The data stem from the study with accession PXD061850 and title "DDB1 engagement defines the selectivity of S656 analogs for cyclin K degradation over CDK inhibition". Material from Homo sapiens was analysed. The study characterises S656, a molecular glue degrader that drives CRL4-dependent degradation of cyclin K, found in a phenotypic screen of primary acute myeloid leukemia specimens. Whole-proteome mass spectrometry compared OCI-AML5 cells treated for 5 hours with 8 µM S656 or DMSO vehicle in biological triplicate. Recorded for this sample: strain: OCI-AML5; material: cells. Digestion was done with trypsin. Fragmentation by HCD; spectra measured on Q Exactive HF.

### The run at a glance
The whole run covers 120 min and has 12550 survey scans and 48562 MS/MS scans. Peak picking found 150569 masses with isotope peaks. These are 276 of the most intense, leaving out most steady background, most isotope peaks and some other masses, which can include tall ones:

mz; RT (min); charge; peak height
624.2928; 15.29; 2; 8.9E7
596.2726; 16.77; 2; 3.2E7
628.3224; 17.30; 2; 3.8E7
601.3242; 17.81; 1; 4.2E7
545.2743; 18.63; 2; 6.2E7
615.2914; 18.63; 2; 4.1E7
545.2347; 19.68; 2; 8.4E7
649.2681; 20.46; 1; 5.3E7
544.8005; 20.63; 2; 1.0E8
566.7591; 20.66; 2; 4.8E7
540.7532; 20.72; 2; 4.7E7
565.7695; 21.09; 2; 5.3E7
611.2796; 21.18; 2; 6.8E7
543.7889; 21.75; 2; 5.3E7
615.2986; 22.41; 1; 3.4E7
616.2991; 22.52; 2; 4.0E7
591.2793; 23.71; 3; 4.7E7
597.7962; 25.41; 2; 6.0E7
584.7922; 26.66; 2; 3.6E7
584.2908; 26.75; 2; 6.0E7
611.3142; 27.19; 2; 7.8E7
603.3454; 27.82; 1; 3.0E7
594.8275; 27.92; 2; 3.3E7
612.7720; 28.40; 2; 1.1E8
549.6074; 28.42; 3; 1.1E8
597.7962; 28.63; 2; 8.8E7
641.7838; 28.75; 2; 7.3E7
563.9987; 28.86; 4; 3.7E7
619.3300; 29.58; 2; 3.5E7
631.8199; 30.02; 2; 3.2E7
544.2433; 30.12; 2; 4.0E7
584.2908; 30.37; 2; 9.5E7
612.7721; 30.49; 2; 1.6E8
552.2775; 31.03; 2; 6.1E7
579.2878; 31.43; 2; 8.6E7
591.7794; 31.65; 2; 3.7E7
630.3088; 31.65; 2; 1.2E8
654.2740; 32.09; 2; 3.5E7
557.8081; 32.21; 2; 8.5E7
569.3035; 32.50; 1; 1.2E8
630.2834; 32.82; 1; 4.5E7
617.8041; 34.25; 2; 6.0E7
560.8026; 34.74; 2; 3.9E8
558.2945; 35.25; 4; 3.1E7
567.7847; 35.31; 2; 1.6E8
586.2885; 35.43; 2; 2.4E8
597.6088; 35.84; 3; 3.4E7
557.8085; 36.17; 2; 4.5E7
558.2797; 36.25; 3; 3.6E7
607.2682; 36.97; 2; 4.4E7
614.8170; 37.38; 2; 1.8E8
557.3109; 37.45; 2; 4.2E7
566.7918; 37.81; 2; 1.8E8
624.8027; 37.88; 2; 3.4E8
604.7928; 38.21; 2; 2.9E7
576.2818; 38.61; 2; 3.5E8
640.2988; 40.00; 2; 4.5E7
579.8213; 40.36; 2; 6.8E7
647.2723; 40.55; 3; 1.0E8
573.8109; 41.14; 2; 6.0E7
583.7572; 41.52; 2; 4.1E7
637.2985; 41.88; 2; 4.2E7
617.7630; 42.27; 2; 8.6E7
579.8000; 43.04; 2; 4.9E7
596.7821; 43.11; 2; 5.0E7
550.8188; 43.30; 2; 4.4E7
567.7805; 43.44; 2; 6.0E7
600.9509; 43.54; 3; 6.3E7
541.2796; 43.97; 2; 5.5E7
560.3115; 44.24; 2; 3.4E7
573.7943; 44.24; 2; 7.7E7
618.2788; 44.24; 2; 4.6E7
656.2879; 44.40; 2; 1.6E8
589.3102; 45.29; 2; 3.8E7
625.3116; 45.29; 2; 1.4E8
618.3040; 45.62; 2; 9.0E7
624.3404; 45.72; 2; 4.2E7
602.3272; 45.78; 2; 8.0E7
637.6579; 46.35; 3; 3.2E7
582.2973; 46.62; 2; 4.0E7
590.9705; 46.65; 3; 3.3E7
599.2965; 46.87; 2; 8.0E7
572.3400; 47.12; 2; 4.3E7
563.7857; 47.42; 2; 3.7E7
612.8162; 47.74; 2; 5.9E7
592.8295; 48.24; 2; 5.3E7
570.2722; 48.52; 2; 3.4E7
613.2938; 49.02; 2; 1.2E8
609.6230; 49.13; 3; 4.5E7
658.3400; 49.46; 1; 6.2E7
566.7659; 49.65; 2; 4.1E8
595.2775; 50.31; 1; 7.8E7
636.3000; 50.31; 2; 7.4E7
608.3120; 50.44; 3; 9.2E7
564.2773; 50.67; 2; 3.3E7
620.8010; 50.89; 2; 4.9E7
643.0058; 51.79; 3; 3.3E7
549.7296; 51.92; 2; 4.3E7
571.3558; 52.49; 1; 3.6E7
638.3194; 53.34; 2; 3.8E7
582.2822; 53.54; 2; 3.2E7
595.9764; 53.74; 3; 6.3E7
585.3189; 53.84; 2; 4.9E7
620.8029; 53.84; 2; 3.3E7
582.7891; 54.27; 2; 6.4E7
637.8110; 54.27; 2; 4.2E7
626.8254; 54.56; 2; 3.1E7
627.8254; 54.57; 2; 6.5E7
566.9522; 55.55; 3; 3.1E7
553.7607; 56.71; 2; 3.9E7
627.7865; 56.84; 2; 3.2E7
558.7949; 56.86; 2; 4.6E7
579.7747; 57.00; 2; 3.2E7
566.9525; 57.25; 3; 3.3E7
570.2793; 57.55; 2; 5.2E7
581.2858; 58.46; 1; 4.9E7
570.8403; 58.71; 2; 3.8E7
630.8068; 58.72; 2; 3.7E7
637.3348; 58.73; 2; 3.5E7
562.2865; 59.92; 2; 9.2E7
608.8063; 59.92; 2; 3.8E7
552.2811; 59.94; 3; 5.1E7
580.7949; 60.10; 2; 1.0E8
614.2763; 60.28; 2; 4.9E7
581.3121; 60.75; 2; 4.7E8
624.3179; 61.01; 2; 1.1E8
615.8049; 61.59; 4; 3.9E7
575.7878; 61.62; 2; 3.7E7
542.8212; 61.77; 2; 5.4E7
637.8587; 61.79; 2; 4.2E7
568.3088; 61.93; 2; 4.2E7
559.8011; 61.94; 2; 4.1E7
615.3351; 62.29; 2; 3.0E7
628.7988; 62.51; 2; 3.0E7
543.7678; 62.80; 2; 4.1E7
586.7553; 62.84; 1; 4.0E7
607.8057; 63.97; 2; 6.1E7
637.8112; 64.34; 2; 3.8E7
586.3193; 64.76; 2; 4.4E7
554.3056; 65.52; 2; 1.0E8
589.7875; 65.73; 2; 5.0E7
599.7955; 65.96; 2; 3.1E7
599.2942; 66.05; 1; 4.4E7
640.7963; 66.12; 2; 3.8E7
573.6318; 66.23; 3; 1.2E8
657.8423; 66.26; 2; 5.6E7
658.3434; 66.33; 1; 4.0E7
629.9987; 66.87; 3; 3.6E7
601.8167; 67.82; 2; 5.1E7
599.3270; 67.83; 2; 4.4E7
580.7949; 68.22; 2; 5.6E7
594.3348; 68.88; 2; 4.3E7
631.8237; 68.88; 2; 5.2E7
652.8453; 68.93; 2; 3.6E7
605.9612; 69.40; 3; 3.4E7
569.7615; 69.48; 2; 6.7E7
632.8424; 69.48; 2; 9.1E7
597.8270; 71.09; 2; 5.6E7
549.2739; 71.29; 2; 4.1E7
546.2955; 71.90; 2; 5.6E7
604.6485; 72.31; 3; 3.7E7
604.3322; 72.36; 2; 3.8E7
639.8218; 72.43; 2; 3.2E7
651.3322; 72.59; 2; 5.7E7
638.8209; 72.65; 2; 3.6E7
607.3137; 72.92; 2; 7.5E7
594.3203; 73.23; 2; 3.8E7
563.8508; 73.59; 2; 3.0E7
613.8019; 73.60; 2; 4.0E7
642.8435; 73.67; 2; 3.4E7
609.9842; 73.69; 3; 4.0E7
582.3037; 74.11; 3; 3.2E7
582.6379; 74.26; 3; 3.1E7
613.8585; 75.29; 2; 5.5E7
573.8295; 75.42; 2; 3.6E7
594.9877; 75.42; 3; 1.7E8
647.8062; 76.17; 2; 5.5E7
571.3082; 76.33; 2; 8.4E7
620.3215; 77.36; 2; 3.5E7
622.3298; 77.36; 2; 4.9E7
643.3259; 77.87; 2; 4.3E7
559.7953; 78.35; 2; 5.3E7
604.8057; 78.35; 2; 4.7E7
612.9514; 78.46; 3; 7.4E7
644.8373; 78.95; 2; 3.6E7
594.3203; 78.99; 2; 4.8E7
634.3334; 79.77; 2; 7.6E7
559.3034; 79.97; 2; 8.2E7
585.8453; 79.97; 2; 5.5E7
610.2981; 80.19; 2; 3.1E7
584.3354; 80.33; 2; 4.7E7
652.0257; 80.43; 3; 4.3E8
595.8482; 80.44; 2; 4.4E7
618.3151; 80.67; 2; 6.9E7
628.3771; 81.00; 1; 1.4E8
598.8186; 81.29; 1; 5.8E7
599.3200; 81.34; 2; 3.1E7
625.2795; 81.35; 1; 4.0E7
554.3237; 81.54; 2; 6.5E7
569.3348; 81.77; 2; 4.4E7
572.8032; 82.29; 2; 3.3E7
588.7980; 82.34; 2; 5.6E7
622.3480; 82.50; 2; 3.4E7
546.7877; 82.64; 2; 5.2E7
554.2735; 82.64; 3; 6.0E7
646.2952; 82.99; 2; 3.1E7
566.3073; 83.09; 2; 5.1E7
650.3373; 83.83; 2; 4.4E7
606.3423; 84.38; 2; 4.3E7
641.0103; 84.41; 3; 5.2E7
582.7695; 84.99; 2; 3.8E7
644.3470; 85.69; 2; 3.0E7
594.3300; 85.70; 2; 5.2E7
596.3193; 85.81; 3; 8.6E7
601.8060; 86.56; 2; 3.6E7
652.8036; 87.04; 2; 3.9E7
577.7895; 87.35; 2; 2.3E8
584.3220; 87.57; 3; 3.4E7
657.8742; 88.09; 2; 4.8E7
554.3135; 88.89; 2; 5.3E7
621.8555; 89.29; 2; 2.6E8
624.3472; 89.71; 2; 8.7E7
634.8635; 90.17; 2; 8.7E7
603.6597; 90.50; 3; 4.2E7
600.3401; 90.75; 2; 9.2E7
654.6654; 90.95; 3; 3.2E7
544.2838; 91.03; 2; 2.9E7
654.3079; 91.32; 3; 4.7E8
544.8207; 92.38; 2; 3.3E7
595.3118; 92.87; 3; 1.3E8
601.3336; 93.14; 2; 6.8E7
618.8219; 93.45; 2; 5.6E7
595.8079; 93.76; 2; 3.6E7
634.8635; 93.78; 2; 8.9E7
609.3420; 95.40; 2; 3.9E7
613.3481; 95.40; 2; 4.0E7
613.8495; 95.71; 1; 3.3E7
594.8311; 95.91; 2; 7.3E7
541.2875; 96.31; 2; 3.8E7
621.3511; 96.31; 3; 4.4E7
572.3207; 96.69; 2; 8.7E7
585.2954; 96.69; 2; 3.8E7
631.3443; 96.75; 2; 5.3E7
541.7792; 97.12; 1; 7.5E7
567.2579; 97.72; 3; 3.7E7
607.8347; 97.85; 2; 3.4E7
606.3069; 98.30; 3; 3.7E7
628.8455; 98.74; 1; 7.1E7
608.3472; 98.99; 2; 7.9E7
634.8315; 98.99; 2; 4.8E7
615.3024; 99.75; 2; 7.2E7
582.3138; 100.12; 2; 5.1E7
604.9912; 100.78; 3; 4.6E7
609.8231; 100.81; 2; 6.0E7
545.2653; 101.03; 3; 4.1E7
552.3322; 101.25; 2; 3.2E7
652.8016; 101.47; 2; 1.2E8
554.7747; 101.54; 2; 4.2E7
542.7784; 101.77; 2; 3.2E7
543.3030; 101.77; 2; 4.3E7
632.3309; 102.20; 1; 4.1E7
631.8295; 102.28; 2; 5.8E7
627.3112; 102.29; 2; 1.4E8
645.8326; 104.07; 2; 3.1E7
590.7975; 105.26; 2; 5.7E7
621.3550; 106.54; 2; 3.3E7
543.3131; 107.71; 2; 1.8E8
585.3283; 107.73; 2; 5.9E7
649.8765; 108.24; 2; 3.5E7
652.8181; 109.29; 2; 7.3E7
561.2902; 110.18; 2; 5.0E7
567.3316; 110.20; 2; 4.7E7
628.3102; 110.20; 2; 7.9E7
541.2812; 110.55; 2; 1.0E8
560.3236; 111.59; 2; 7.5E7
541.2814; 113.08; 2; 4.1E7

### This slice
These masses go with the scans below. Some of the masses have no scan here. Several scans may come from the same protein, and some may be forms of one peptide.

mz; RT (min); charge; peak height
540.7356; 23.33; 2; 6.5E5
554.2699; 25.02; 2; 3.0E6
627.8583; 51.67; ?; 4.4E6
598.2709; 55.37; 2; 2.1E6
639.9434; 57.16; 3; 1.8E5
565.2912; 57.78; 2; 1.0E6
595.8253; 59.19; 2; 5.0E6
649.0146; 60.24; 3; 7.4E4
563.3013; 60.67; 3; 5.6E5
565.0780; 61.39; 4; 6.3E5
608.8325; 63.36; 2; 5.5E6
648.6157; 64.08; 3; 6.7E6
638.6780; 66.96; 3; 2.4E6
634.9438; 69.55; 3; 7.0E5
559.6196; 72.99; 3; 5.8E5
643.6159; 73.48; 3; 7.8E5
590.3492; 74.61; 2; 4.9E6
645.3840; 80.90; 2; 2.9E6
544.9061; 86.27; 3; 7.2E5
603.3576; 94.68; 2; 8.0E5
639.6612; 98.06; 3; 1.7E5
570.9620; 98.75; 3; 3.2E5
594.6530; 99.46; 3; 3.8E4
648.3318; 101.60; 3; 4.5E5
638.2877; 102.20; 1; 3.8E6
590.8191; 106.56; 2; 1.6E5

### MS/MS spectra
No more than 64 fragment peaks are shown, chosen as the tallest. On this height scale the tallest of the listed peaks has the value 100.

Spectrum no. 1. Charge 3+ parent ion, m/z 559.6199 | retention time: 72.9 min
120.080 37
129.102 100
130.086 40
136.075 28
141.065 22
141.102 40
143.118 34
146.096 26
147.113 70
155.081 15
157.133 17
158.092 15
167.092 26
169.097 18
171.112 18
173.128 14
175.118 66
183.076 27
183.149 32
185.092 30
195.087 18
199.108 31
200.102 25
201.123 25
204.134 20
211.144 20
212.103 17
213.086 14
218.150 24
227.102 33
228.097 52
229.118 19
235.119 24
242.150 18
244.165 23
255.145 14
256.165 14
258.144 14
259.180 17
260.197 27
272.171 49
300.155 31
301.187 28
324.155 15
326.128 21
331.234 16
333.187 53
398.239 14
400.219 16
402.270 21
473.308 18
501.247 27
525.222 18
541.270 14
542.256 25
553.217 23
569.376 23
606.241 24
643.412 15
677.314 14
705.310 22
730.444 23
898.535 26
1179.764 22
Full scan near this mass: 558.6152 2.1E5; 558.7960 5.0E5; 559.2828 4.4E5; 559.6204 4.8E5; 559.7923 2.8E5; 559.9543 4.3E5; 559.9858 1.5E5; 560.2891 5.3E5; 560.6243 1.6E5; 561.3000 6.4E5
Ions assigned: 147.11 [y1], 218.15 [y2], 331.23 [y3], 402.27 [y4], 473.31 [y5], 643.41 [y7], 730.44 [y8], 898.54 [y10], 228.10 [b2], 553.22 [b5], 129.10 [y1-H2O], 130.09 [y1-NH3], 201.12 [y2-NH3], 200.10 [a2], 525.22 [a5], 242.15 [internal GLA], 256.17 [internal LAA], 258.14 [internal SGL], 324.16 [internal PEP], 326.13 [internal MGH]
Peptide call: (+26.02)-SNMGHPEPASGLAALAK (probable)
From: Fatty acid synthase (FASN, P49327)

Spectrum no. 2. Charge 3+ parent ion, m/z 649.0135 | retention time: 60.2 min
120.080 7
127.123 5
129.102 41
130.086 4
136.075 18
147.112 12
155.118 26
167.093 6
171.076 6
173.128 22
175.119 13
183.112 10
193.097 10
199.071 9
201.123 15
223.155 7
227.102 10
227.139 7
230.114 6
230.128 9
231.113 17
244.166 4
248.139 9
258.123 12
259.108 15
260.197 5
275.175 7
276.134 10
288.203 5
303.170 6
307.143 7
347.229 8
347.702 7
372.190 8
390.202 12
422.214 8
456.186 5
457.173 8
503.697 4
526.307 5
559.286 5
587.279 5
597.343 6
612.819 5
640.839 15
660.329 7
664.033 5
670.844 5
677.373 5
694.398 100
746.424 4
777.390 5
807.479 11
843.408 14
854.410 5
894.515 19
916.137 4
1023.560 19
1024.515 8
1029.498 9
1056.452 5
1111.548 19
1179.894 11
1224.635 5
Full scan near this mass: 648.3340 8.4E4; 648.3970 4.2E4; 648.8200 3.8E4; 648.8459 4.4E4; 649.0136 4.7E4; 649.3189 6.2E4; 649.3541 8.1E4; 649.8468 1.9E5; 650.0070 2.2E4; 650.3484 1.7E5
Ions assigned: 175.12 [y1], 559.29 [y5], 660.33 [y6], 854.41 [y7], 1024.52 [y9], 1111.55 [y10], 1224.64 [y11], 612.82 [y11²⁺], 201.12 [b2], 183.11 [b2-H2O], 173.13 [a2]
Peptide call: VTVAGGVHISGLH(+57.02)TESAPR (uncertain)
From: Fatty acid synthase (FASN, P49327), if the peptide is right

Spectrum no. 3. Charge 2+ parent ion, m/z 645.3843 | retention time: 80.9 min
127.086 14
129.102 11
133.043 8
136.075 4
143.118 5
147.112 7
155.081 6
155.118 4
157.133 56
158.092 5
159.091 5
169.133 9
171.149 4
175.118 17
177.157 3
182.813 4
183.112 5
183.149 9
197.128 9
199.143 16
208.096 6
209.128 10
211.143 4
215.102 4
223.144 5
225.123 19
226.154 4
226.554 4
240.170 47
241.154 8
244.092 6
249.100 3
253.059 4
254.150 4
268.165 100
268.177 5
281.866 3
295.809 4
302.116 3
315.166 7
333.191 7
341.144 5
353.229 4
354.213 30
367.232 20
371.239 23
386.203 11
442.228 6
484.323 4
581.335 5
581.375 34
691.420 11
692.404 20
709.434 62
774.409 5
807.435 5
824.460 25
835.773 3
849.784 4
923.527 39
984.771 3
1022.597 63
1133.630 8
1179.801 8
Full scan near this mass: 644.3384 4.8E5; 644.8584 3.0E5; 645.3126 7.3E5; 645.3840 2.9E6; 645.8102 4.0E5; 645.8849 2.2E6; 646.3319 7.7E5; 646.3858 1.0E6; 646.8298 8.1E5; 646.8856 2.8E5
Ions assigned: 175.12 [y1], 371.24 [y3], 484.32 [y4], 581.38 [y5], 709.43 [y6], 824.46 [y7], 923.53 [y8], 1022.60 [y9], 268.17 [b2], 367.23 [b3], 158.09 [y1-NH3], 353.23 [y3-H2O], 354.21 [y3-NH3], 692.40 [y6-NH3], 807.44 [y7-NH3], 1133.63 [y10-NH3], 240.17 [a2], 169.13 [internal PV-CO], 171.15 [internal VV-CO], 183.15 [internal PL-CO], 197.13 [internal PV], 199.14 [internal VV], 211.14 [internal PL], 215.10 [internal VD], 244.09 [internal DQ], 341.14 [internal DQP], 442.23 [internal QVVD]
Peptide call: (+26.02)-LQVVDQPLPVR (probable)
From: Fatty acid synthase (FASN, P49327)

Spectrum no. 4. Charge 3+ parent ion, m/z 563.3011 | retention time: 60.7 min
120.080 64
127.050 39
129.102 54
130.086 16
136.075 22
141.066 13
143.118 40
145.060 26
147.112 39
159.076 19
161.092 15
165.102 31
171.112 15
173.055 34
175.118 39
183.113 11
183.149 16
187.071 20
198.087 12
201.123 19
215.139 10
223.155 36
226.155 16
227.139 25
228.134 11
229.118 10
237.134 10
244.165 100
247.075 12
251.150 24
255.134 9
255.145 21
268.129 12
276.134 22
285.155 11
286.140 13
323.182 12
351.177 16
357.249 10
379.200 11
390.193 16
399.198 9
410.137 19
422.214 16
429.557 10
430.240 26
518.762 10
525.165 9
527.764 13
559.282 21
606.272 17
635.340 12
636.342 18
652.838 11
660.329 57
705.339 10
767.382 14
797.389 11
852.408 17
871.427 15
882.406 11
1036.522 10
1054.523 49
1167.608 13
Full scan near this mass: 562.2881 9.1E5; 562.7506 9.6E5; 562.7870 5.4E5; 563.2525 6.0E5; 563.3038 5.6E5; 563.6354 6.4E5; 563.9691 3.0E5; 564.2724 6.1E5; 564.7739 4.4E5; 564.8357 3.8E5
Ions assigned: 175.12 [y1], 430.24 [y4], 559.28 [y5], 660.33 [y6], 797.39 [y7], 399.20 [y7²⁺], 1054.52 [y10], 527.76 [y10²⁺], 1167.61 [y11], 652.84 [y12²⁺], 171.11 [b2], 228.13 [b3], 285.16 [b4], 255.15 [y2-NH3], 390.19 [y7-H2O²⁺], 1036.52 [y10-H2O], 518.76 [y10-H2O²⁺], 143.12 [a2], 351.18 [internal GGVH]
Peptide call: VAGGVHISGLHTESAPR (secure)
From: Fatty acid synthase (FASN, P49327)

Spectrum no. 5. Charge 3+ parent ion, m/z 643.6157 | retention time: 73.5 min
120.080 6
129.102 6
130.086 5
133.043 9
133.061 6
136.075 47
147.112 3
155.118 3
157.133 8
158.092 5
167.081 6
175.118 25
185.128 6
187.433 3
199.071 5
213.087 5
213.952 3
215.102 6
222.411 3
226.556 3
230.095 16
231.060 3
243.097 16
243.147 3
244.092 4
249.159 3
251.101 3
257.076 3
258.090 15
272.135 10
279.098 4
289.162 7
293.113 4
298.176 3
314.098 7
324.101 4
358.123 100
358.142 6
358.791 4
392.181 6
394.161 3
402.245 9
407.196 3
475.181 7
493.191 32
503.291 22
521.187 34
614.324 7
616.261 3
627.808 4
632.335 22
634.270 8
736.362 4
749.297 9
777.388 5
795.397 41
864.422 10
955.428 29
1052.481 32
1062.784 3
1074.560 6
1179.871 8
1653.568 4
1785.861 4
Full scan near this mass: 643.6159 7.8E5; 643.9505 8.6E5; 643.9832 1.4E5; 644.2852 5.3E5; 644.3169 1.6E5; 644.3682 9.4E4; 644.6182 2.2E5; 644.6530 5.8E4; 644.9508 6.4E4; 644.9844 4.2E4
Ions assigned: 175.12 [y1], 289.16 [y2], 402.25 [y3], 503.29 [y4], 632.34 [y5], 795.40 [y6], 955.43 [y7], 1052.48 [y8], 243.10 [b2], 358.12 [b3], 521.19 [b4], 634.27 [b5], 749.30 [b6], 158.09 [y1-NH3], 272.14 [y2-NH3], 243.15 [y4-H2O²⁺], 614.32 [y5-H2O], 777.39 [y6-H2O], 616.26 [b5-H2O], 215.10 [a2], 493.19 [a4], 230.10 [internal PC(+57.02)-CO], 231.06 [internal DD], 244.09 [internal DQ], 251.10 [internal DY-CO], 258.09 [internal PC(+57.02)], 279.10 [internal DY], 293.11 [internal YE], 324.10 [internal C(+57.02)Y], 392.18 [internal DYL], 394.16 [internal YET], 133.04 [immonium C(cam)], 136.08 [immonium Y]
Peptide call: (+26.02)-TDDYLDQPC(+57.02)YETINR (probable)
From: Rab GDP dissociation inhibitor beta (GDI2, P50395)

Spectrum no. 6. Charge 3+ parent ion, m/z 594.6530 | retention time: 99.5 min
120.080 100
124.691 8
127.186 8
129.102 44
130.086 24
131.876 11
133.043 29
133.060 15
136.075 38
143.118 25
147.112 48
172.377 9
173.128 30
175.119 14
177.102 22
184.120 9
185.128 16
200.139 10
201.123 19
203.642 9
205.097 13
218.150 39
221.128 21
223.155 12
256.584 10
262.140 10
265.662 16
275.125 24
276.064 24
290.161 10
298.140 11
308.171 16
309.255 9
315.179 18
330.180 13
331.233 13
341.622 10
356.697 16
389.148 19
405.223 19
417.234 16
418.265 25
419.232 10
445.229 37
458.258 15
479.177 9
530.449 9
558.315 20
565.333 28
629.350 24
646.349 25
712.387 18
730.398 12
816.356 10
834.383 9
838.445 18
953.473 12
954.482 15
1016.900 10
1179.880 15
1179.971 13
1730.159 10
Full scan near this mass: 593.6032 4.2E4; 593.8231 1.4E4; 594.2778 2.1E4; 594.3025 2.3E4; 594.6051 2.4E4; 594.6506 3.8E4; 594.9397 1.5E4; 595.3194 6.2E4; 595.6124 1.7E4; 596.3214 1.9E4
Ions assigned: 147.11 [y1], 218.15 [y2], 331.23 [y3], 418.27 [y4], 565.33 [y5], 838.45 [y7], 953.47 [y8], 308.17 [b3], 445.23 [b4], 558.32 [b5], 629.35 [b6], 315.18 [b6²⁺], 730.40 [b7], 129.10 [y1-H2O], 130.09 [y1-NH3], 200.14 [y2-H2O], 201.12 [y2-NH3], 290.16 [b3-H2O], 712.39 [b7-H2O], 356.70 [b7-H2O²⁺], 143.12 [a2], 417.23 [a4], 185.13 [internal LA], 275.13 [internal HH], 276.06 [internal DC(+57.02)], 389.15 [internal DC(+57.02)I], 120.08 [immonium F], 133.04 [immonium C(cam)]
Peptide call: AVHHLATVDC(+57.02)IFSLAK (secure)
From: DNA mismatch repair protein Msh3 (MSH3, P20585)

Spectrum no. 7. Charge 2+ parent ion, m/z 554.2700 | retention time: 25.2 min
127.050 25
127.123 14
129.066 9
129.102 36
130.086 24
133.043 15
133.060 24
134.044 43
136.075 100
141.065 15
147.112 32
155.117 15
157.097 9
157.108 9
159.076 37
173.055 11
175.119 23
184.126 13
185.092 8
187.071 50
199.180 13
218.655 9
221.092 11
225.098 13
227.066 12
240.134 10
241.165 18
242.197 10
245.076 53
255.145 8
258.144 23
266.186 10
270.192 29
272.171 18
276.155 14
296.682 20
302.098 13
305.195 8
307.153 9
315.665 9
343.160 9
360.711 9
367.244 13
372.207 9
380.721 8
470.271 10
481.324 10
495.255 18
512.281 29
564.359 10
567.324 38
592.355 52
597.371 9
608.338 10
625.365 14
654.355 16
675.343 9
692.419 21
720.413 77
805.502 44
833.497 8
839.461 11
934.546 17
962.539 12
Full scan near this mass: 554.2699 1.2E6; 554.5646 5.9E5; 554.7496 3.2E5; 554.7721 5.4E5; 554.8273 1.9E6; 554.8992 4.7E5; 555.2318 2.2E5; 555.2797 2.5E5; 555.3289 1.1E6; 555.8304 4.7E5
Ions assigned: 134.04 [y1], 155.12 [b1], 512.28 [b4], 625.37 [b5], 245.08 [y2-H2O], 302.10 [y3-H2O], 266.19 [b2-NH3], 495.26 [b4-NH3], 608.34 [b5-NH3], 127.12 [a1], 597.37 [a5], 343.16 [internal NDI], 136.08 [immonium Y]
Peptide call: (+26.02)-KKNDIYGED (favoured)
From: Rab GDP dissociation inhibitor beta (GDI2, P50395), if the peptide is right

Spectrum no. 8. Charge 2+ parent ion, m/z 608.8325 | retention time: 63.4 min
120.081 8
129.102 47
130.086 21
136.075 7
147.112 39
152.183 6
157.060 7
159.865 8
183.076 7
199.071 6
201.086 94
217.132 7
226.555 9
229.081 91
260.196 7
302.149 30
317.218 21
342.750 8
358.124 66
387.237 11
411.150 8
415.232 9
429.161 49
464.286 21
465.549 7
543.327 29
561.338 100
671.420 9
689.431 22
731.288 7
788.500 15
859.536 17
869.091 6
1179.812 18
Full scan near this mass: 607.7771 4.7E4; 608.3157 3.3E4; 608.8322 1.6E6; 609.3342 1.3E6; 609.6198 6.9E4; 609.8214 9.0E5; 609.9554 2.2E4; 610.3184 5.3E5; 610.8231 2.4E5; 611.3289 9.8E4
Ions assigned: 147.11 [y1], 260.20 [y2], 317.22 [y3], 464.29 [y4], 561.34 [y5], 689.43 [y6], 788.50 [y7], 859.54 [y8], 229.08 [b2], 358.12 [b3], 429.16 [b4], 129.10 [y1-H2O], 130.09 [y1-NH3], 411.15 [b4-H2O], 201.09 [a2], 302.15 [internal PFG], 415.23 [internal PFGL], 120.08 [immonium F]
Peptide call: (+26.02)-SDEAVKPFGLK (probable)
From: Fatty acid synthase (FASN, P49327)

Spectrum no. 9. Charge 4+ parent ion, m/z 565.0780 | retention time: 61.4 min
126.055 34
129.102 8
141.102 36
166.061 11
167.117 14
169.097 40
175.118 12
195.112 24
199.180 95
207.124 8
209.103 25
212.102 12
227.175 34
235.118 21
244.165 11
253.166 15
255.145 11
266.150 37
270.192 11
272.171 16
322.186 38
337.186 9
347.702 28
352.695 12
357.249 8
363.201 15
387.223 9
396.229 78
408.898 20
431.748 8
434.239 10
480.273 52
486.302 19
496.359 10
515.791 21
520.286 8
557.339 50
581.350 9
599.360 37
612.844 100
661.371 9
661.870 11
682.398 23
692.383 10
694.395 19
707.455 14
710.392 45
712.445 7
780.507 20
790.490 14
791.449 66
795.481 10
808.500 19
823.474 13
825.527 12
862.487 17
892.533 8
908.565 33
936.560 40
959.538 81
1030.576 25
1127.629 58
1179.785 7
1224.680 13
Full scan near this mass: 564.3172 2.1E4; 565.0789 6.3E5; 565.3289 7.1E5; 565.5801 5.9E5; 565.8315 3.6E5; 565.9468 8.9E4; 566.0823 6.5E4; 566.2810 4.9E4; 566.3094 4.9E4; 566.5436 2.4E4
Ions assigned: 175.12 [y1], 272.17 [y2], 486.30 [y4], 557.34 [y5], 694.40 [y6], 347.70 [y6²⁺], 791.45 [y7], 396.23 [y7²⁺], 862.49 [y8], 431.75 [y8²⁺], 959.54 [y9], 480.27 [y9²⁺], 1030.58 [y10], 515.79 [y10²⁺], 1127.63 [y11], 1224.68 [y12], 612.84 [y12²⁺], 408.90 [y12³⁺], 661.37 [y13²⁺], 227.18 [b2], 496.36 [b4], 707.46 [b6], 808.50 [b7], 936.56 [b8], 255.15 [y2-NH3], 387.22 [y7-H2O²⁺], 790.49 [b7-H2O], 199.18 [a2], 780.51 [a7], 908.57 [a8], 141.10 [internal PA-CO], 167.12 [internal PP-CO], 169.10 [internal PA], 195.11 [internal PP], 207.12 [internal PH-CO], 209.10 [internal HA], 212.10 [internal PN], 235.12 [internal PH], 266.15 [internal PPA], 270.19 [internal LR], 337.19 [internal PAPA], 363.20 [internal PPPA], 434.24 [internal PPAPA], 520.29 [internal PHATL], 661.87 [y13²⁺ 13C]
Peptide call: IILRPNTQPPPAPAPHATLPR (secure)
From: Fatty acid synthase (FASN, P49327)

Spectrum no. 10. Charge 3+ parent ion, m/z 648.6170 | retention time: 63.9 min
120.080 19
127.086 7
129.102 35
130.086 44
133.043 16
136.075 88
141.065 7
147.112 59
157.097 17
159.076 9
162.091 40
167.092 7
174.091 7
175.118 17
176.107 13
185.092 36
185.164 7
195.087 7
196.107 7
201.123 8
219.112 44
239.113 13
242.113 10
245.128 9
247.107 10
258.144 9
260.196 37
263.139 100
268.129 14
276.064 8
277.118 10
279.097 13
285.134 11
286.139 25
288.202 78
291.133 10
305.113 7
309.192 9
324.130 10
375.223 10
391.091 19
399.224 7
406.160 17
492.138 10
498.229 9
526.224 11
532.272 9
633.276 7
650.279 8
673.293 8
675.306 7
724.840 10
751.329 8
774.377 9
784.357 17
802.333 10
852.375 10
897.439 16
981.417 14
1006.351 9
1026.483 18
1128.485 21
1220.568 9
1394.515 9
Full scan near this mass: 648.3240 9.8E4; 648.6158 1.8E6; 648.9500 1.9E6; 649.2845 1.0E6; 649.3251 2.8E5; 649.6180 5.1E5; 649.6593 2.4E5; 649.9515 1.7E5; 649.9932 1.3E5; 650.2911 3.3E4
Ions assigned: 147.11 [y1], 260.20 [y2], 375.22 [y3], 650.28 [y5], 751.33 [y6], 852.38 [y7], 981.42 [y8], 1128.49 [y9], 633.28 [y10²⁺], 291.13 [b2], 406.16 [b3], 129.10 [y1-H2O], 130.09 [y1-NH3], 263.14 [a2], 391.09 [internal C(+57.02)DD], 492.14 [internal TC(+57.02)DD], 120.08 [immonium F], 133.04 [immonium C(cam)], 136.08 [immonium Y]
Peptide call: (+26.02)-TYDATTHFETTC(+57.02)DDIK (probable)
From: Rab GDP dissociation inhibitor beta (GDI2, P50395)

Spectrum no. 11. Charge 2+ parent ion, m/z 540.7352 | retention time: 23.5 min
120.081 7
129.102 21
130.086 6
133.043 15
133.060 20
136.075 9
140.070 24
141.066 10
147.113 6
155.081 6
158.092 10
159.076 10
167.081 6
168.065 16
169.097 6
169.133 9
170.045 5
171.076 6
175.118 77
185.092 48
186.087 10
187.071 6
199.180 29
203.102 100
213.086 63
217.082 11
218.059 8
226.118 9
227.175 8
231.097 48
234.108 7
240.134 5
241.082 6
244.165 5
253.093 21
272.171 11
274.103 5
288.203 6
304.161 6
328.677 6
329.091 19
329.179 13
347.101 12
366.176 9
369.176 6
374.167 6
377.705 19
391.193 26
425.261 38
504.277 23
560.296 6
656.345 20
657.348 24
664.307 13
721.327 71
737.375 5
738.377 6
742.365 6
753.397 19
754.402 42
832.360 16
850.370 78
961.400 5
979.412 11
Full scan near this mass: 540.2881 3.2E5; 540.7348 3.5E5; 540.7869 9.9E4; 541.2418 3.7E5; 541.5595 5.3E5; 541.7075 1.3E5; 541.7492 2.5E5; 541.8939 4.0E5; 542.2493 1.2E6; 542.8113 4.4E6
Ions assigned: 175.12 [y1], 304.16 [y2], 391.19 [y3], 504.28 [y4], 664.31 [y5], 721.33 [y6], 850.37 [y7], 979.41 [y8], 231.10 [b2], 158.09 [y1-NH3], 374.17 [y3-NH3], 832.36 [y7-H2O], 961.40 [y8-H2O], 213.09 [b2-H2O], 203.10 [a2], 159.08 [internal EG-CO], 187.07 [internal EG], 217.08 [internal SE], 218.06 [internal GC(+57.02)], 329.09 [internal EGC(+57.02)-H2O], 347.10 [internal EGC(+57.02)], 133.04 [immonium C(cam)]
Peptide call: TEEGC(+57.02)LSER (secure)
From: Fatty acid synthase (FASN, P49327)

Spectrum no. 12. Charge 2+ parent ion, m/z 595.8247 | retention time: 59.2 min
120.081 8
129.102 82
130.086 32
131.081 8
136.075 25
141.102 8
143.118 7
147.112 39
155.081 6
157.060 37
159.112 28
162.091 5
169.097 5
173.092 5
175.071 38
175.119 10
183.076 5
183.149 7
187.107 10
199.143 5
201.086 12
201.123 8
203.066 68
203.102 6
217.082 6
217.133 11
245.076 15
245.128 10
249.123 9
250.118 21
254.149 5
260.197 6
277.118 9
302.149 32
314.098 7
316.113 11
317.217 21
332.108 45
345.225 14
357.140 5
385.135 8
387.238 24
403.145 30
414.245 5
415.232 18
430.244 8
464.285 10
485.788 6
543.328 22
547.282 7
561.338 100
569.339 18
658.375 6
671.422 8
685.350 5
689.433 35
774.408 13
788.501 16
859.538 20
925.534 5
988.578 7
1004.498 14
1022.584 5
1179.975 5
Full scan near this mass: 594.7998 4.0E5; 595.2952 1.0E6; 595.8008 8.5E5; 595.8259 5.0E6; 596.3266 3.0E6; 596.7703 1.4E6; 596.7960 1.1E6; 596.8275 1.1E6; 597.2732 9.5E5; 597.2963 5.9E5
Against scan 8, the neutral mass is about 26.02 Da lighter. Recurring here: scan 8's y1, y2, y3, y4, y5, y6, y7 and y8. Shifted by that mass: scan 8's b2 to 203.07, b3 to 332.11, b4 to 403.15.
Ions assigned: 147.11 [y1], 260.20 [y2], 317.22 [y3], 464.29 [y4], 561.34 [y5], 689.43 [y6], 788.50 [y7], 859.54 [y8], 988.58 [y9], 203.07 [b2], 332.11 [b3], 403.15 [b4], 129.10 [y1-H2O], 130.09 [y1-NH3], 485.79 [y9-H2O²⁺], 314.10 [b3-H2O], 385.14 [b4-H2O], 175.07 [a2], 173.09 [internal EA-CO], 183.08 [internal EA-H2O], 201.09 [internal EA], 217.08 [internal DE-CO], 217.13 [internal PF-CO], 245.08 [internal DE], 245.13 [internal PF], 302.15 [internal PFG], 316.11 [internal DEA], 415.23 [internal PFGL], 430.24 [internal KPFG], 120.08 [immonium F]
Peptide call: SDEAVKPFGLK (secure)
From: Fatty acid synthase (FASN, P49327)

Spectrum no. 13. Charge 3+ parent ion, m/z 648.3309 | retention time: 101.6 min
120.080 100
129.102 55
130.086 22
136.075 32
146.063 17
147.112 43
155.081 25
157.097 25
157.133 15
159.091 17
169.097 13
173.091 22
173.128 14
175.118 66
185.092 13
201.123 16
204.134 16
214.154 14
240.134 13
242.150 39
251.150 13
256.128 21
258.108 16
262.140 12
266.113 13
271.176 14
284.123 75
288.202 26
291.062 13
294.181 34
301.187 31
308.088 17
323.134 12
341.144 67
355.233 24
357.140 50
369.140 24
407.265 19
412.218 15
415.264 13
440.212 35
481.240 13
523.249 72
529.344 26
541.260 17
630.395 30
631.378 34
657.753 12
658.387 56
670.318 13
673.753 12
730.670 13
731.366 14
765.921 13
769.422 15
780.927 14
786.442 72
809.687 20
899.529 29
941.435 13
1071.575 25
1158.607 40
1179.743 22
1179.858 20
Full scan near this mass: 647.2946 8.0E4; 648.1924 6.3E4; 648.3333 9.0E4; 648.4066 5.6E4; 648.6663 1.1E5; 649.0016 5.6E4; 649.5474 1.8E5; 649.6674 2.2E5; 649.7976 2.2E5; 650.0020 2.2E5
Ions assigned: 175.12 [y1], 288.20 [y2], 529.34 [y4], 658.39 [y5], 786.44 [y6], 899.53 [y7], 1071.58 [y9], 1158.61 [y10], 284.12 [b2], 341.14 [b3], 440.21 [b4], 541.26 [b5], 271.18 [y2-NH3], 769.42 [y6-NH3], 266.11 [b2-H2O], 323.13 [b3-H2O], 523.25 [b5-H2O], 670.32 [b6-H2O], 256.13 [a2], 412.22 [a4], 129.10 [internal GV-CO], 157.10 [internal GV], 173.13 [internal VT-CO], 185.09 [internal PS], 201.12 [internal VT], 214.15 [internal IQ-CO], 242.15 [internal IQ], 258.11 [internal QE], 355.23 [internal QLI], 357.14 [internal PSGD], 120.08 [immonium F]
Peptide call: (+26.02)-EQGVTFPSGDIQEQLIR (probable)
From: Fatty acid synthase (FASN, P49327)

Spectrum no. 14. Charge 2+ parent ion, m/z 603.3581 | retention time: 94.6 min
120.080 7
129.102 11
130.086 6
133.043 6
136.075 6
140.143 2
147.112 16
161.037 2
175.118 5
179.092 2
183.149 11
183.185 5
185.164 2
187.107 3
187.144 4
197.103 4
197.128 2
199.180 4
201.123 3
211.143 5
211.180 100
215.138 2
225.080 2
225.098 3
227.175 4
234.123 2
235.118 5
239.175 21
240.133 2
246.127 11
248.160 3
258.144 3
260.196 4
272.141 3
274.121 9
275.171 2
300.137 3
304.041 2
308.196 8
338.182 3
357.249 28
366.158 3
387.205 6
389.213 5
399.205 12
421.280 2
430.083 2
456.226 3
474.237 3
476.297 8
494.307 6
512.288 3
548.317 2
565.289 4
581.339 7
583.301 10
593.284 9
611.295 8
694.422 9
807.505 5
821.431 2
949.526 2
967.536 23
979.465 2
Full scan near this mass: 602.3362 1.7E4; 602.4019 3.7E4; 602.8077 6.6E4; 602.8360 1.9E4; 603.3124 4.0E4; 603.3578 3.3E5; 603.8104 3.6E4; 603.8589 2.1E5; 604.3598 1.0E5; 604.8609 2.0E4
Ions assigned: 147.11 [y1], 260.20 [y2], 357.25 [y3], 494.31 [y4], 581.34 [y5], 694.42 [y6], 807.51 [y7], 967.54 [y8], 239.18 [b2], 399.21 [b3], 512.29 [b4], 129.10 [y1-H2O], 130.09 [y1-NH3], 476.30 [y4-H2O], 949.53 [y8-H2O], 211.18 [a2], 183.15 [internal PI-CO], 197.10 [internal SH-CO], 199.18 [internal IL-CO], 201.12 [internal LS], 211.14 [internal PI], 225.10 [internal SH], 227.18 [internal IL], 235.12 [internal HP], 246.13 [internal IC(+57.02)-CO], 274.12 [internal IC(+57.02)], 338.18 [internal LSH], 387.21 [internal IC(+57.02)I], 474.24 [internal C(+57.02)ILS], 133.04 [immonium C(cam)]
Peptide call: (+26.02)-VIC(+57.02)ILSHPIK (probable)
From: Rab GDP dissociation inhibitor beta (GDI2, P50395)

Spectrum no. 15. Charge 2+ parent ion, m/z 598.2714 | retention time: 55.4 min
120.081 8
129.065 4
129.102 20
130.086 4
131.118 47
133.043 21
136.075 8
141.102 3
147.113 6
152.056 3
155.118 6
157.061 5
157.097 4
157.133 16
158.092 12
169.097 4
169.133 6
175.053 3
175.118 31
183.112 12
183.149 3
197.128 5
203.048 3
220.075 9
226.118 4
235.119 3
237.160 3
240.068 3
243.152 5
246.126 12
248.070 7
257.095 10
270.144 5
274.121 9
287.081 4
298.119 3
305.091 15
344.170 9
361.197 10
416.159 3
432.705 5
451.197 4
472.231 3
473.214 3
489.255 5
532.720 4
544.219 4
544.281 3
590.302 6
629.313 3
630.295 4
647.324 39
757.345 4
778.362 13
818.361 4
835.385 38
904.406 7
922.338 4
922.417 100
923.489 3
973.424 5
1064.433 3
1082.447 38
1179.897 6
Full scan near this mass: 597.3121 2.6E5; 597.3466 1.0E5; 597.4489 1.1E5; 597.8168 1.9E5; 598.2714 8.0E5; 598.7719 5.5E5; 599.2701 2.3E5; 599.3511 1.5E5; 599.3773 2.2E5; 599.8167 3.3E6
Ions assigned: 175.12 [y1], 361.20 [y2], 489.26 [y3], 590.30 [y4], 647.32 [y5], 778.36 [y6], 835.39 [y7], 922.42 [y8], 1082.45 [y9], 274.12 [b2], 158.09 [y1-NH3], 344.17 [y2-NH3], 472.23 [y3-NH3], 629.31 [y5-H2O], 630.30 [y5-NH3], 818.36 [y7-NH3], 904.41 [y8-H2O], 1064.43 [y9-H2O], 532.72 [y9-H2O²⁺], 246.13 [a2], 220.08 [internal C(+57.02)S-CO], 248.07 [internal C(+57.02)S], 287.08 [internal C(+57.02)SG-H2O], 305.09 [internal C(+57.02)SG], 473.21 [internal GTQW], 133.04 [immonium C(cam)]
Peptide call: IC(+57.02)SGMGTQWR (secure)
From: Fatty acid synthase (FASN, P49327)

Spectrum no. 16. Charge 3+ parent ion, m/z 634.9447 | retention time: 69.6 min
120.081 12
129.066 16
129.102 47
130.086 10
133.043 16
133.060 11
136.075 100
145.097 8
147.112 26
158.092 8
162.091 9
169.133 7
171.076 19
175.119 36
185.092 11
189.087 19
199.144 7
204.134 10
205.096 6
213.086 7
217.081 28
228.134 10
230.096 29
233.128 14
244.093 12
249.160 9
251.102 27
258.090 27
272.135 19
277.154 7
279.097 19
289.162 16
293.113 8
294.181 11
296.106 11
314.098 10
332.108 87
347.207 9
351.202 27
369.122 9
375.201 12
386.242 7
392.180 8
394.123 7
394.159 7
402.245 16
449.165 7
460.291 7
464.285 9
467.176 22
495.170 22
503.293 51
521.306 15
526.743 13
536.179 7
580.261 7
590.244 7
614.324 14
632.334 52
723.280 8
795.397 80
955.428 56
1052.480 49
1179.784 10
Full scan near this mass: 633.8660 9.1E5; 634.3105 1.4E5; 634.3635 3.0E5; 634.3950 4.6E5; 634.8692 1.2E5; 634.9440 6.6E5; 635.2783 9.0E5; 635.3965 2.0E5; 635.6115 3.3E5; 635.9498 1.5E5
Against scan 5, this peptide measures about 26.01 Da lighter. Shared peaks include that scan's y1, y2, y3, y4, y5, y6, y7 and y8. Moved by the same mass: that scan's b2 to 217.08, b3 to 332.11, b4 to 495.17, b6 to 723.28.
Ions assigned: 175.12 [y1], 289.16 [y2], 402.25 [y3], 503.29 [y4], 632.33 [y5], 795.40 [y6], 955.43 [y7], 1052.48 [y8], 526.74 [y8²⁺], 217.08 [b2], 332.11 [b3], 495.17 [b4], 723.28 [b6], 158.09 [y1-NH3], 272.14 [y2-NH3], 614.32 [y5-H2O], 314.10 [b3-H2O], 590.24 [b5-H2O], 189.09 [a2], 467.18 [a4], 228.13 [internal IN], 230.10 [internal PC(+57.02)-CO], 244.09 [internal DQ], 249.16 [internal YL-CO], 251.10 [internal DY-CO], 258.09 [internal PC(+57.02)], 277.15 [internal YL], 279.10 [internal DY], 293.11 [internal YE], 392.18 [internal DYL], 394.12 [internal DDY], 394.16 [internal YET], 133.04 [immonium C(cam)], 136.08 [immonium Y]
Peptide call: TDDYLDQPC(+57.02)YETINR (secure)
From: Rab GDP dissociation inhibitor beta (GDI2, P50395)

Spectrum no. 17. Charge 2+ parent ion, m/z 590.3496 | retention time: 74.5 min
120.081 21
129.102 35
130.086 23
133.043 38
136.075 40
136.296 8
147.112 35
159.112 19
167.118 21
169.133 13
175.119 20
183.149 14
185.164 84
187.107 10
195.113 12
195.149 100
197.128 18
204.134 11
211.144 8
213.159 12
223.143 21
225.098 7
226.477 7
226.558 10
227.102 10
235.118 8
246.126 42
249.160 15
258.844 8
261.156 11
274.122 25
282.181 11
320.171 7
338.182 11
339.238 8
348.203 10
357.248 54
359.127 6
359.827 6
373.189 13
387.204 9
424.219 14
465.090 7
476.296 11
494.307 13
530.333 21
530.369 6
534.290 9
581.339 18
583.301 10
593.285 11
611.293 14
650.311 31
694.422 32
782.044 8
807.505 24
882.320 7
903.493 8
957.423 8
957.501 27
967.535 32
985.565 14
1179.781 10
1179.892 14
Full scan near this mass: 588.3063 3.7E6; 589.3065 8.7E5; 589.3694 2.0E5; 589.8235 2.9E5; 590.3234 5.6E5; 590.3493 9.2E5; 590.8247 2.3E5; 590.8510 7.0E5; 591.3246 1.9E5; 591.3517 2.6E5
Compared with scan 14, the neutral mass is about 26.02 Da lighter. Shared peaks include scan 14's y1, y3, y4, y5, y6, y7 and y8. Shifted by that mass: scan 14's b2 to 213.16, b3 to 373.19.
Ions assigned: 147.11 [y1], 357.25 [y3], 494.31 [y4], 581.34 [y5], 694.42 [y6], 807.51 [y7], 967.54 [y8], 213.16 [b2], 373.19 [b3], 129.10 [y1-H2O], 130.09 [y1-NH3], 339.24 [y3-H2O], 476.30 [y4-H2O], 195.15 [b2-H2O], 185.16 [a2], 320.17 [internal LSH-H2O], 338.18 [internal LSH], 348.20 [internal HPI], 387.20 [internal IC(+57.02)I], 133.04 [immonium C(cam)]
Peptide call: VIC(+57.02)ILSHPIK (secure)
From: Rab GDP dissociation inhibitor beta (GDI2, P50395)

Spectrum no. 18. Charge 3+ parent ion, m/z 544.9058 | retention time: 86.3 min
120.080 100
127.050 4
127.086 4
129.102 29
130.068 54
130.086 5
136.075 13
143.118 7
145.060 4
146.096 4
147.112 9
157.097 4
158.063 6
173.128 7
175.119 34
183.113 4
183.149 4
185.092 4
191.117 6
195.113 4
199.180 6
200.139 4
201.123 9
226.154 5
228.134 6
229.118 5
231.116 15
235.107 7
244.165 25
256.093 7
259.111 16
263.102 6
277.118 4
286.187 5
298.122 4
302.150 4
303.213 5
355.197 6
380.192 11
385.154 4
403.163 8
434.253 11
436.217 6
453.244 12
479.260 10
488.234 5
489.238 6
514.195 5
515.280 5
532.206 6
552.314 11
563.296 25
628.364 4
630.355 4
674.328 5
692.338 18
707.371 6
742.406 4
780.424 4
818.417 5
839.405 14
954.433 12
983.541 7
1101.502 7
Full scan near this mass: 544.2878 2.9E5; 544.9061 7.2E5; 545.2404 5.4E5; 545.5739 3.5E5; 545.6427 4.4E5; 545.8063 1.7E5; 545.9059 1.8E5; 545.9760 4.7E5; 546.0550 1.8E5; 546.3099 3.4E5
Ions assigned: 175.12 [y1], 303.21 [y2], 434.25 [y3], 563.30 [y4], 692.34 [y5], 839.41 [y6], 954.43 [y7], 1101.50 [y8], 158.06 [b1], 259.11 [b2], 403.16 [b4], 532.21 [b5], 286.19 [y2-NH3], 674.33 [y5-H2O], 298.12 [b3-H2O], 385.15 [b4-H2O], 514.20 [b5-H2O], 130.07 [a1], 231.12 [a2], 127.05 [internal GS-H2O], 145.06 [internal GS], 235.11 [internal FD-CO], 263.10 [internal FD], 277.12 [internal EF], 120.08 [immonium F]
Peptide call: (+26.02)-MTGSEFDFEEMKR (probable)
From: Rab GDP dissociation inhibitor beta (GDI2, P50395)

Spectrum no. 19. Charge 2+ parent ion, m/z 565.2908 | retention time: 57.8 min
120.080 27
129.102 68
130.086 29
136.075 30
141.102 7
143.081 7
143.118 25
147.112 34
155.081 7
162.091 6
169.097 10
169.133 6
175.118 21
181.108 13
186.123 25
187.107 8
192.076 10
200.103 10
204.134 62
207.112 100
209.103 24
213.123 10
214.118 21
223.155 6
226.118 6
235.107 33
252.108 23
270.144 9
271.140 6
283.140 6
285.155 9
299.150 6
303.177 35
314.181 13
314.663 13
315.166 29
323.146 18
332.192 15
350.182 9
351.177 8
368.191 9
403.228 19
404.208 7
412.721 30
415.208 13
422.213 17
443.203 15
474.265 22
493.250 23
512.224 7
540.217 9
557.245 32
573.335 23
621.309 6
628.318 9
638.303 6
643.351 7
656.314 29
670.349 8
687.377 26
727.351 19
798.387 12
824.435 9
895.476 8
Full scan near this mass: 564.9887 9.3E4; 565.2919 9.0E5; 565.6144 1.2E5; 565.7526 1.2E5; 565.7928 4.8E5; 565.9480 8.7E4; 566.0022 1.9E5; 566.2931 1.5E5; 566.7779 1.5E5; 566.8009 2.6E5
Ions assigned: 147.11 [y1], 204.13 [y2], 332.19 [y3], 403.23 [y4], 474.27 [y5], 573.34 [y6], 687.38 [y7], 824.44 [y8], 412.72 [y8²⁺], 895.48 [y9], 235.11 [b2], 443.20 [b4], 557.25 [b5], 656.31 [b6], 727.35 [b7], 798.39 [b8], 129.10 [y1-H2O], 130.09 [y1-NH3], 186.12 [y2-H2O], 187.11 [y2-NH3], 314.18 [y3-H2O], 315.17 [y3-NH3], 670.35 [y7-NH3], 404.21 [y8-NH3²⁺], 540.22 [b5-NH3], 638.30 [b6-H2O], 207.11 [a2], 415.21 [a4], 628.32 [a6], 143.08 [internal AA], 181.11 [internal AH-CO], 200.10 [internal AQ], 209.10 [internal AH], 214.12 [internal NV], 252.11 [internal HN], 271.14 [internal AAQ], 285.16 [internal NVA], 323.15 [internal AHN], 351.18 [internal HNV], 422.21 [internal AHNV], 120.08 [immonium F]
Peptide call: SFAHNVAAQGK (secure)
From: Rab GDP dissociation inhibitor beta (GDI2, P50395)

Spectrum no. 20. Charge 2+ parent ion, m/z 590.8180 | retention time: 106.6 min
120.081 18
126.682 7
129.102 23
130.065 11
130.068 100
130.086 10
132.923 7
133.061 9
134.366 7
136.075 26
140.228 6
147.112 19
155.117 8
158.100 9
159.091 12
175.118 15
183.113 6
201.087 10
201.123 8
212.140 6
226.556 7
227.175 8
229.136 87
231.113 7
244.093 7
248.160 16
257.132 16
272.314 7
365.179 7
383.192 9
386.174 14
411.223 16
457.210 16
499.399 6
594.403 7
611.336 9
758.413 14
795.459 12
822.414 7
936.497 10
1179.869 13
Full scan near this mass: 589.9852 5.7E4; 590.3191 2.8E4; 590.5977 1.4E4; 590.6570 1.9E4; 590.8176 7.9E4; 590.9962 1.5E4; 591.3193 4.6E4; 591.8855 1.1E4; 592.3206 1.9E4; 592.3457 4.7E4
Ions assigned: 147.11 [y1], 248.16 [y2], 411.22 [y3], 611.34 [y5], 795.46 [y7], 257.13 [b2], 386.17 [b3], 457.21 [b4], 129.10 [y1-H2O], 130.09 [y1-NH3], 229.14 [a2], 136.08 [immonium Y]
Peptide call: (+26.02)-VMEALSLYTK (probable)
From: Signal transducing adapter molecule 1 (STAM, Q92783)

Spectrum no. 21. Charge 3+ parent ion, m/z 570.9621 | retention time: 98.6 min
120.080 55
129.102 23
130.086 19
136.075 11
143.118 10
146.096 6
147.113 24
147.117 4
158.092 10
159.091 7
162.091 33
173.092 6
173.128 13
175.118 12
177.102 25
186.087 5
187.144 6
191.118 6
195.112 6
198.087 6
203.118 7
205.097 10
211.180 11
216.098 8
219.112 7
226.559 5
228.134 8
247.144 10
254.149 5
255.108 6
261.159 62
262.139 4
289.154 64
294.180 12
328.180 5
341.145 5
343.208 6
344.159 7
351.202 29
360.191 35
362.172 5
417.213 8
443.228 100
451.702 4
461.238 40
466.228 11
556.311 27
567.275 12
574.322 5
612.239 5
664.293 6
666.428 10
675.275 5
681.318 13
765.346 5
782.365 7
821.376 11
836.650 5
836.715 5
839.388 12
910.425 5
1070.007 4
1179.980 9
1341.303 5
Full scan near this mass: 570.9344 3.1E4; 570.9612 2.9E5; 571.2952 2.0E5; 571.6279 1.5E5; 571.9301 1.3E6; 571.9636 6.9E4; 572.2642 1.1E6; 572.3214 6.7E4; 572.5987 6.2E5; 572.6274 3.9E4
Ions assigned: 147.11 [y1], 294.18 [y2], 351.20 [y3], 466.23 [y4], 567.28 [y5], 681.32 [y6], 782.37 [y7], 839.39 [y8], 910.43 [y9], 289.15 [b2], 360.19 [b3], 461.24 [b4], 574.32 [b5], 129.10 [y1-H2O], 130.09 [y1-NH3], 664.29 [y6-NH3], 765.35 [y7-NH3], 821.38 [y8-H2O], 443.23 [b4-H2O], 556.31 [b5-H2O], 261.16 [a2], 158.09 [internal NA-CO], 173.09 [internal AT], 177.10 [internal GF-CO], 186.09 [internal NA], 198.09 [internal TN-H2O], 205.10 [internal GF], 216.10 [internal TN], 228.13 [internal LN], 120.08 [immonium F], 136.08 [immonium Y]
Peptide call: (+26.02)-VYATILNAGTNTDGFK (probable)
From: Fatty acid synthase (FASN, P49327)

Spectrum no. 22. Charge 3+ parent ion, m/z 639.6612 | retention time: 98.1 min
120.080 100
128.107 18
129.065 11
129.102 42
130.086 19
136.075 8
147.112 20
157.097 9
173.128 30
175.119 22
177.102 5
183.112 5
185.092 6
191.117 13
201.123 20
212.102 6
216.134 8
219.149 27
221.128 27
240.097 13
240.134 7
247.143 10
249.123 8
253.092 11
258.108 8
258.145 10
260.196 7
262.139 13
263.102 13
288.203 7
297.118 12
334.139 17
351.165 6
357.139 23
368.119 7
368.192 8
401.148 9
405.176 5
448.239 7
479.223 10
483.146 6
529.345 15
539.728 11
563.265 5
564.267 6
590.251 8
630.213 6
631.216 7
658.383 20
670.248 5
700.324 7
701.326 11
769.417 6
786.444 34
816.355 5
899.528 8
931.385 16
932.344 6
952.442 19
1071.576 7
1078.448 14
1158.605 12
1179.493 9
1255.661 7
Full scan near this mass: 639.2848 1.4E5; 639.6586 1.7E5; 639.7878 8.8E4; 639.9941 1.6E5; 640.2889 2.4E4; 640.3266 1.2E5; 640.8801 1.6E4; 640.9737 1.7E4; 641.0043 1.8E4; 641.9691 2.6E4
Relative to scan 13, the neutral mass is about 26.01 Da lighter. The peaks in common include that scan's y1, y2, y4, y5, y6, y7, y9 and y10. Shifted by that mass: scan 13's b2 to 258.11.
Ions assigned: 175.12 [y1], 288.20 [y2], 529.35 [y4], 658.38 [y5], 786.44 [y6], 899.53 [y7], 1071.58 [y9], 1158.61 [y10], 1255.66 [y11], 258.11 [b2], 769.42 [y6-NH3], 240.10 [b2-H2O], 297.12 [b3-H2O], 240.13 [internal GVT-H2O], 258.15 [internal GVT], 357.14 [internal PSGD], 120.08 [immonium F]
Peptide call: EQGVTFPSGDIQEQLIR (secure)
From: Fatty acid synthase (FASN, P49327)

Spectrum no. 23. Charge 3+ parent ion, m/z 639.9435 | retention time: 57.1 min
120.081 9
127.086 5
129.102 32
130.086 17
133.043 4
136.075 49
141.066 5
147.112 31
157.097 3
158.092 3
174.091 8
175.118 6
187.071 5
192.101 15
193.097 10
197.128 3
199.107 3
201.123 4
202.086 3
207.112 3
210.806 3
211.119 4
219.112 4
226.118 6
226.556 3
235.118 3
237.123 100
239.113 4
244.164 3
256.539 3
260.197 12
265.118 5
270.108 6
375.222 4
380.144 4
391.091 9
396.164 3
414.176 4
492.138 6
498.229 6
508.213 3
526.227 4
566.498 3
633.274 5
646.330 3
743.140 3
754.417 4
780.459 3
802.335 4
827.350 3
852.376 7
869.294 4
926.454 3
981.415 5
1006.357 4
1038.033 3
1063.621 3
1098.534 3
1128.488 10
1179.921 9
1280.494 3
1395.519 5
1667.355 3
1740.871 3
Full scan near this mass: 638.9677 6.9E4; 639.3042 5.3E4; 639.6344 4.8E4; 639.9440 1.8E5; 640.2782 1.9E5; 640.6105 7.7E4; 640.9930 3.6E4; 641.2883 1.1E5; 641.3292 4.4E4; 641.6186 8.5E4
Compared with scan 10, the neutral mass is about 26.02 Da lighter. Shared peaks include that scan's y1, y2, y3, y7, y8, y9 and y10²⁺. Moved by the same mass: scan 10's b2 to 265.12, b3 to 380.14.
Ions assigned: 147.11 [y1], 260.20 [y2], 375.22 [y3], 852.38 [y7], 981.42 [y8], 1128.49 [y9], 633.27 [y10²⁺], 827.35 [y14²⁺], 265.12 [b2], 380.14 [b3], 129.10 [y1-H2O], 130.09 [y1-NH3], 237.12 [a2], 187.07 [internal DA], 211.12 [internal TH-CO], 239.11 [internal TH], 391.09 [internal C(+57.02)DD], 396.16 [internal HFE-H2O], 414.18 [internal HFE], 492.14 [internal TC(+57.02)DD], 120.08 [immonium F], 133.04 [immonium C(cam)], 136.08 [immonium Y]
Peptide call: TYDATTHFETTC(+57.02)DDIK (secure)
From: Rab GDP dissociation inhibitor beta (GDI2, P50395)

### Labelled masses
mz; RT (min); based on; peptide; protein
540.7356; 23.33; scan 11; TEEGC(+57.02)LSER; FASN
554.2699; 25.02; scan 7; (+26.02)-KKNDIYGED (uncertain); GDI2, if the peptide is right
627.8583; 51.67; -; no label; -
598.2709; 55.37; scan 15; IC(+57.02)SGMGTQWR; FASN
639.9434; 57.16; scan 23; TYDATTHFETTC(+57.02)DDIK; GDI2
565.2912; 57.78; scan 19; SFAHNVAAQGK; GDI2
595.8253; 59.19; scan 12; SDEAVKPFGLK; FASN
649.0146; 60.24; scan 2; VTVAGGVHISGLH(+57.02)TESAPR (only a guess); FASN, if the peptide is right
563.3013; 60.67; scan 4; VAGGVHISGLHTESAPR; FASN
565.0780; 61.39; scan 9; IILRPNTQPPPAPAPHATLPR; FASN
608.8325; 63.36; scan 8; (+26.02)-SDEAVKPFGLK; FASN
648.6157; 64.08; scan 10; (+26.02)-TYDATTHFETTC(+57.02)DDIK; GDI2
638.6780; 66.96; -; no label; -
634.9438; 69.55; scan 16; TDDYLDQPC(+57.02)YETINR; GDI2
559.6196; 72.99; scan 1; (+26.02)-SNMGHPEPASGLAALAK; FASN
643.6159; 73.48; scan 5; (+26.02)-TDDYLDQPC(+57.02)YETINR; GDI2
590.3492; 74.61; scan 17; VIC(+57.02)ILSHPIK; GDI2
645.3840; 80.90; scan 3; (+26.02)-LQVVDQPLPVR; FASN
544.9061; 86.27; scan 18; (+26.02)-MTGSEFDFEEMKR; GDI2
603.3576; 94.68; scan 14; (+26.02)-VIC(+57.02)ILSHPIK; GDI2
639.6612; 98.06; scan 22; EQGVTFPSGDIQEQLIR; FASN
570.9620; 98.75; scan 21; (+26.02)-VYATILNAGTNTDGFK; FASN
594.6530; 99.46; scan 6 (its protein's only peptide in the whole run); AVHHLATVDC(+57.02)IFSLAK; MSH3 (rests on one peptide)
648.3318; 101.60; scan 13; (+26.02)-EQGVTFPSGDIQEQLIR; FASN
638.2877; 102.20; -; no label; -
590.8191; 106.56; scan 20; (+26.02)-VMEALSLYTK; STAM

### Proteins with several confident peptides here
- Scans 1, 3, 4, 8, 9, 11, 12, 13, 15, 21 and 22: 9 peptides of Fatty acid synthase (FASN, P49327). These scans cover residues 242-274, 327-343, 374-384, 402-422, 495-504, 523-533, 1088-1104 and 1123-1131 of its 2511 residues. Scan 2 may belong here too.
- Scans 5, 10, 14, 16, 17, 18, 19 and 23: 5 peptides of Rab GDP dissociation inhibitor beta (GDI2, P50395). These scans cover residues 194-208, 300-309, 338-348, 403-418 and 424-436 of its 445 residues. Scan 7 may belong here too.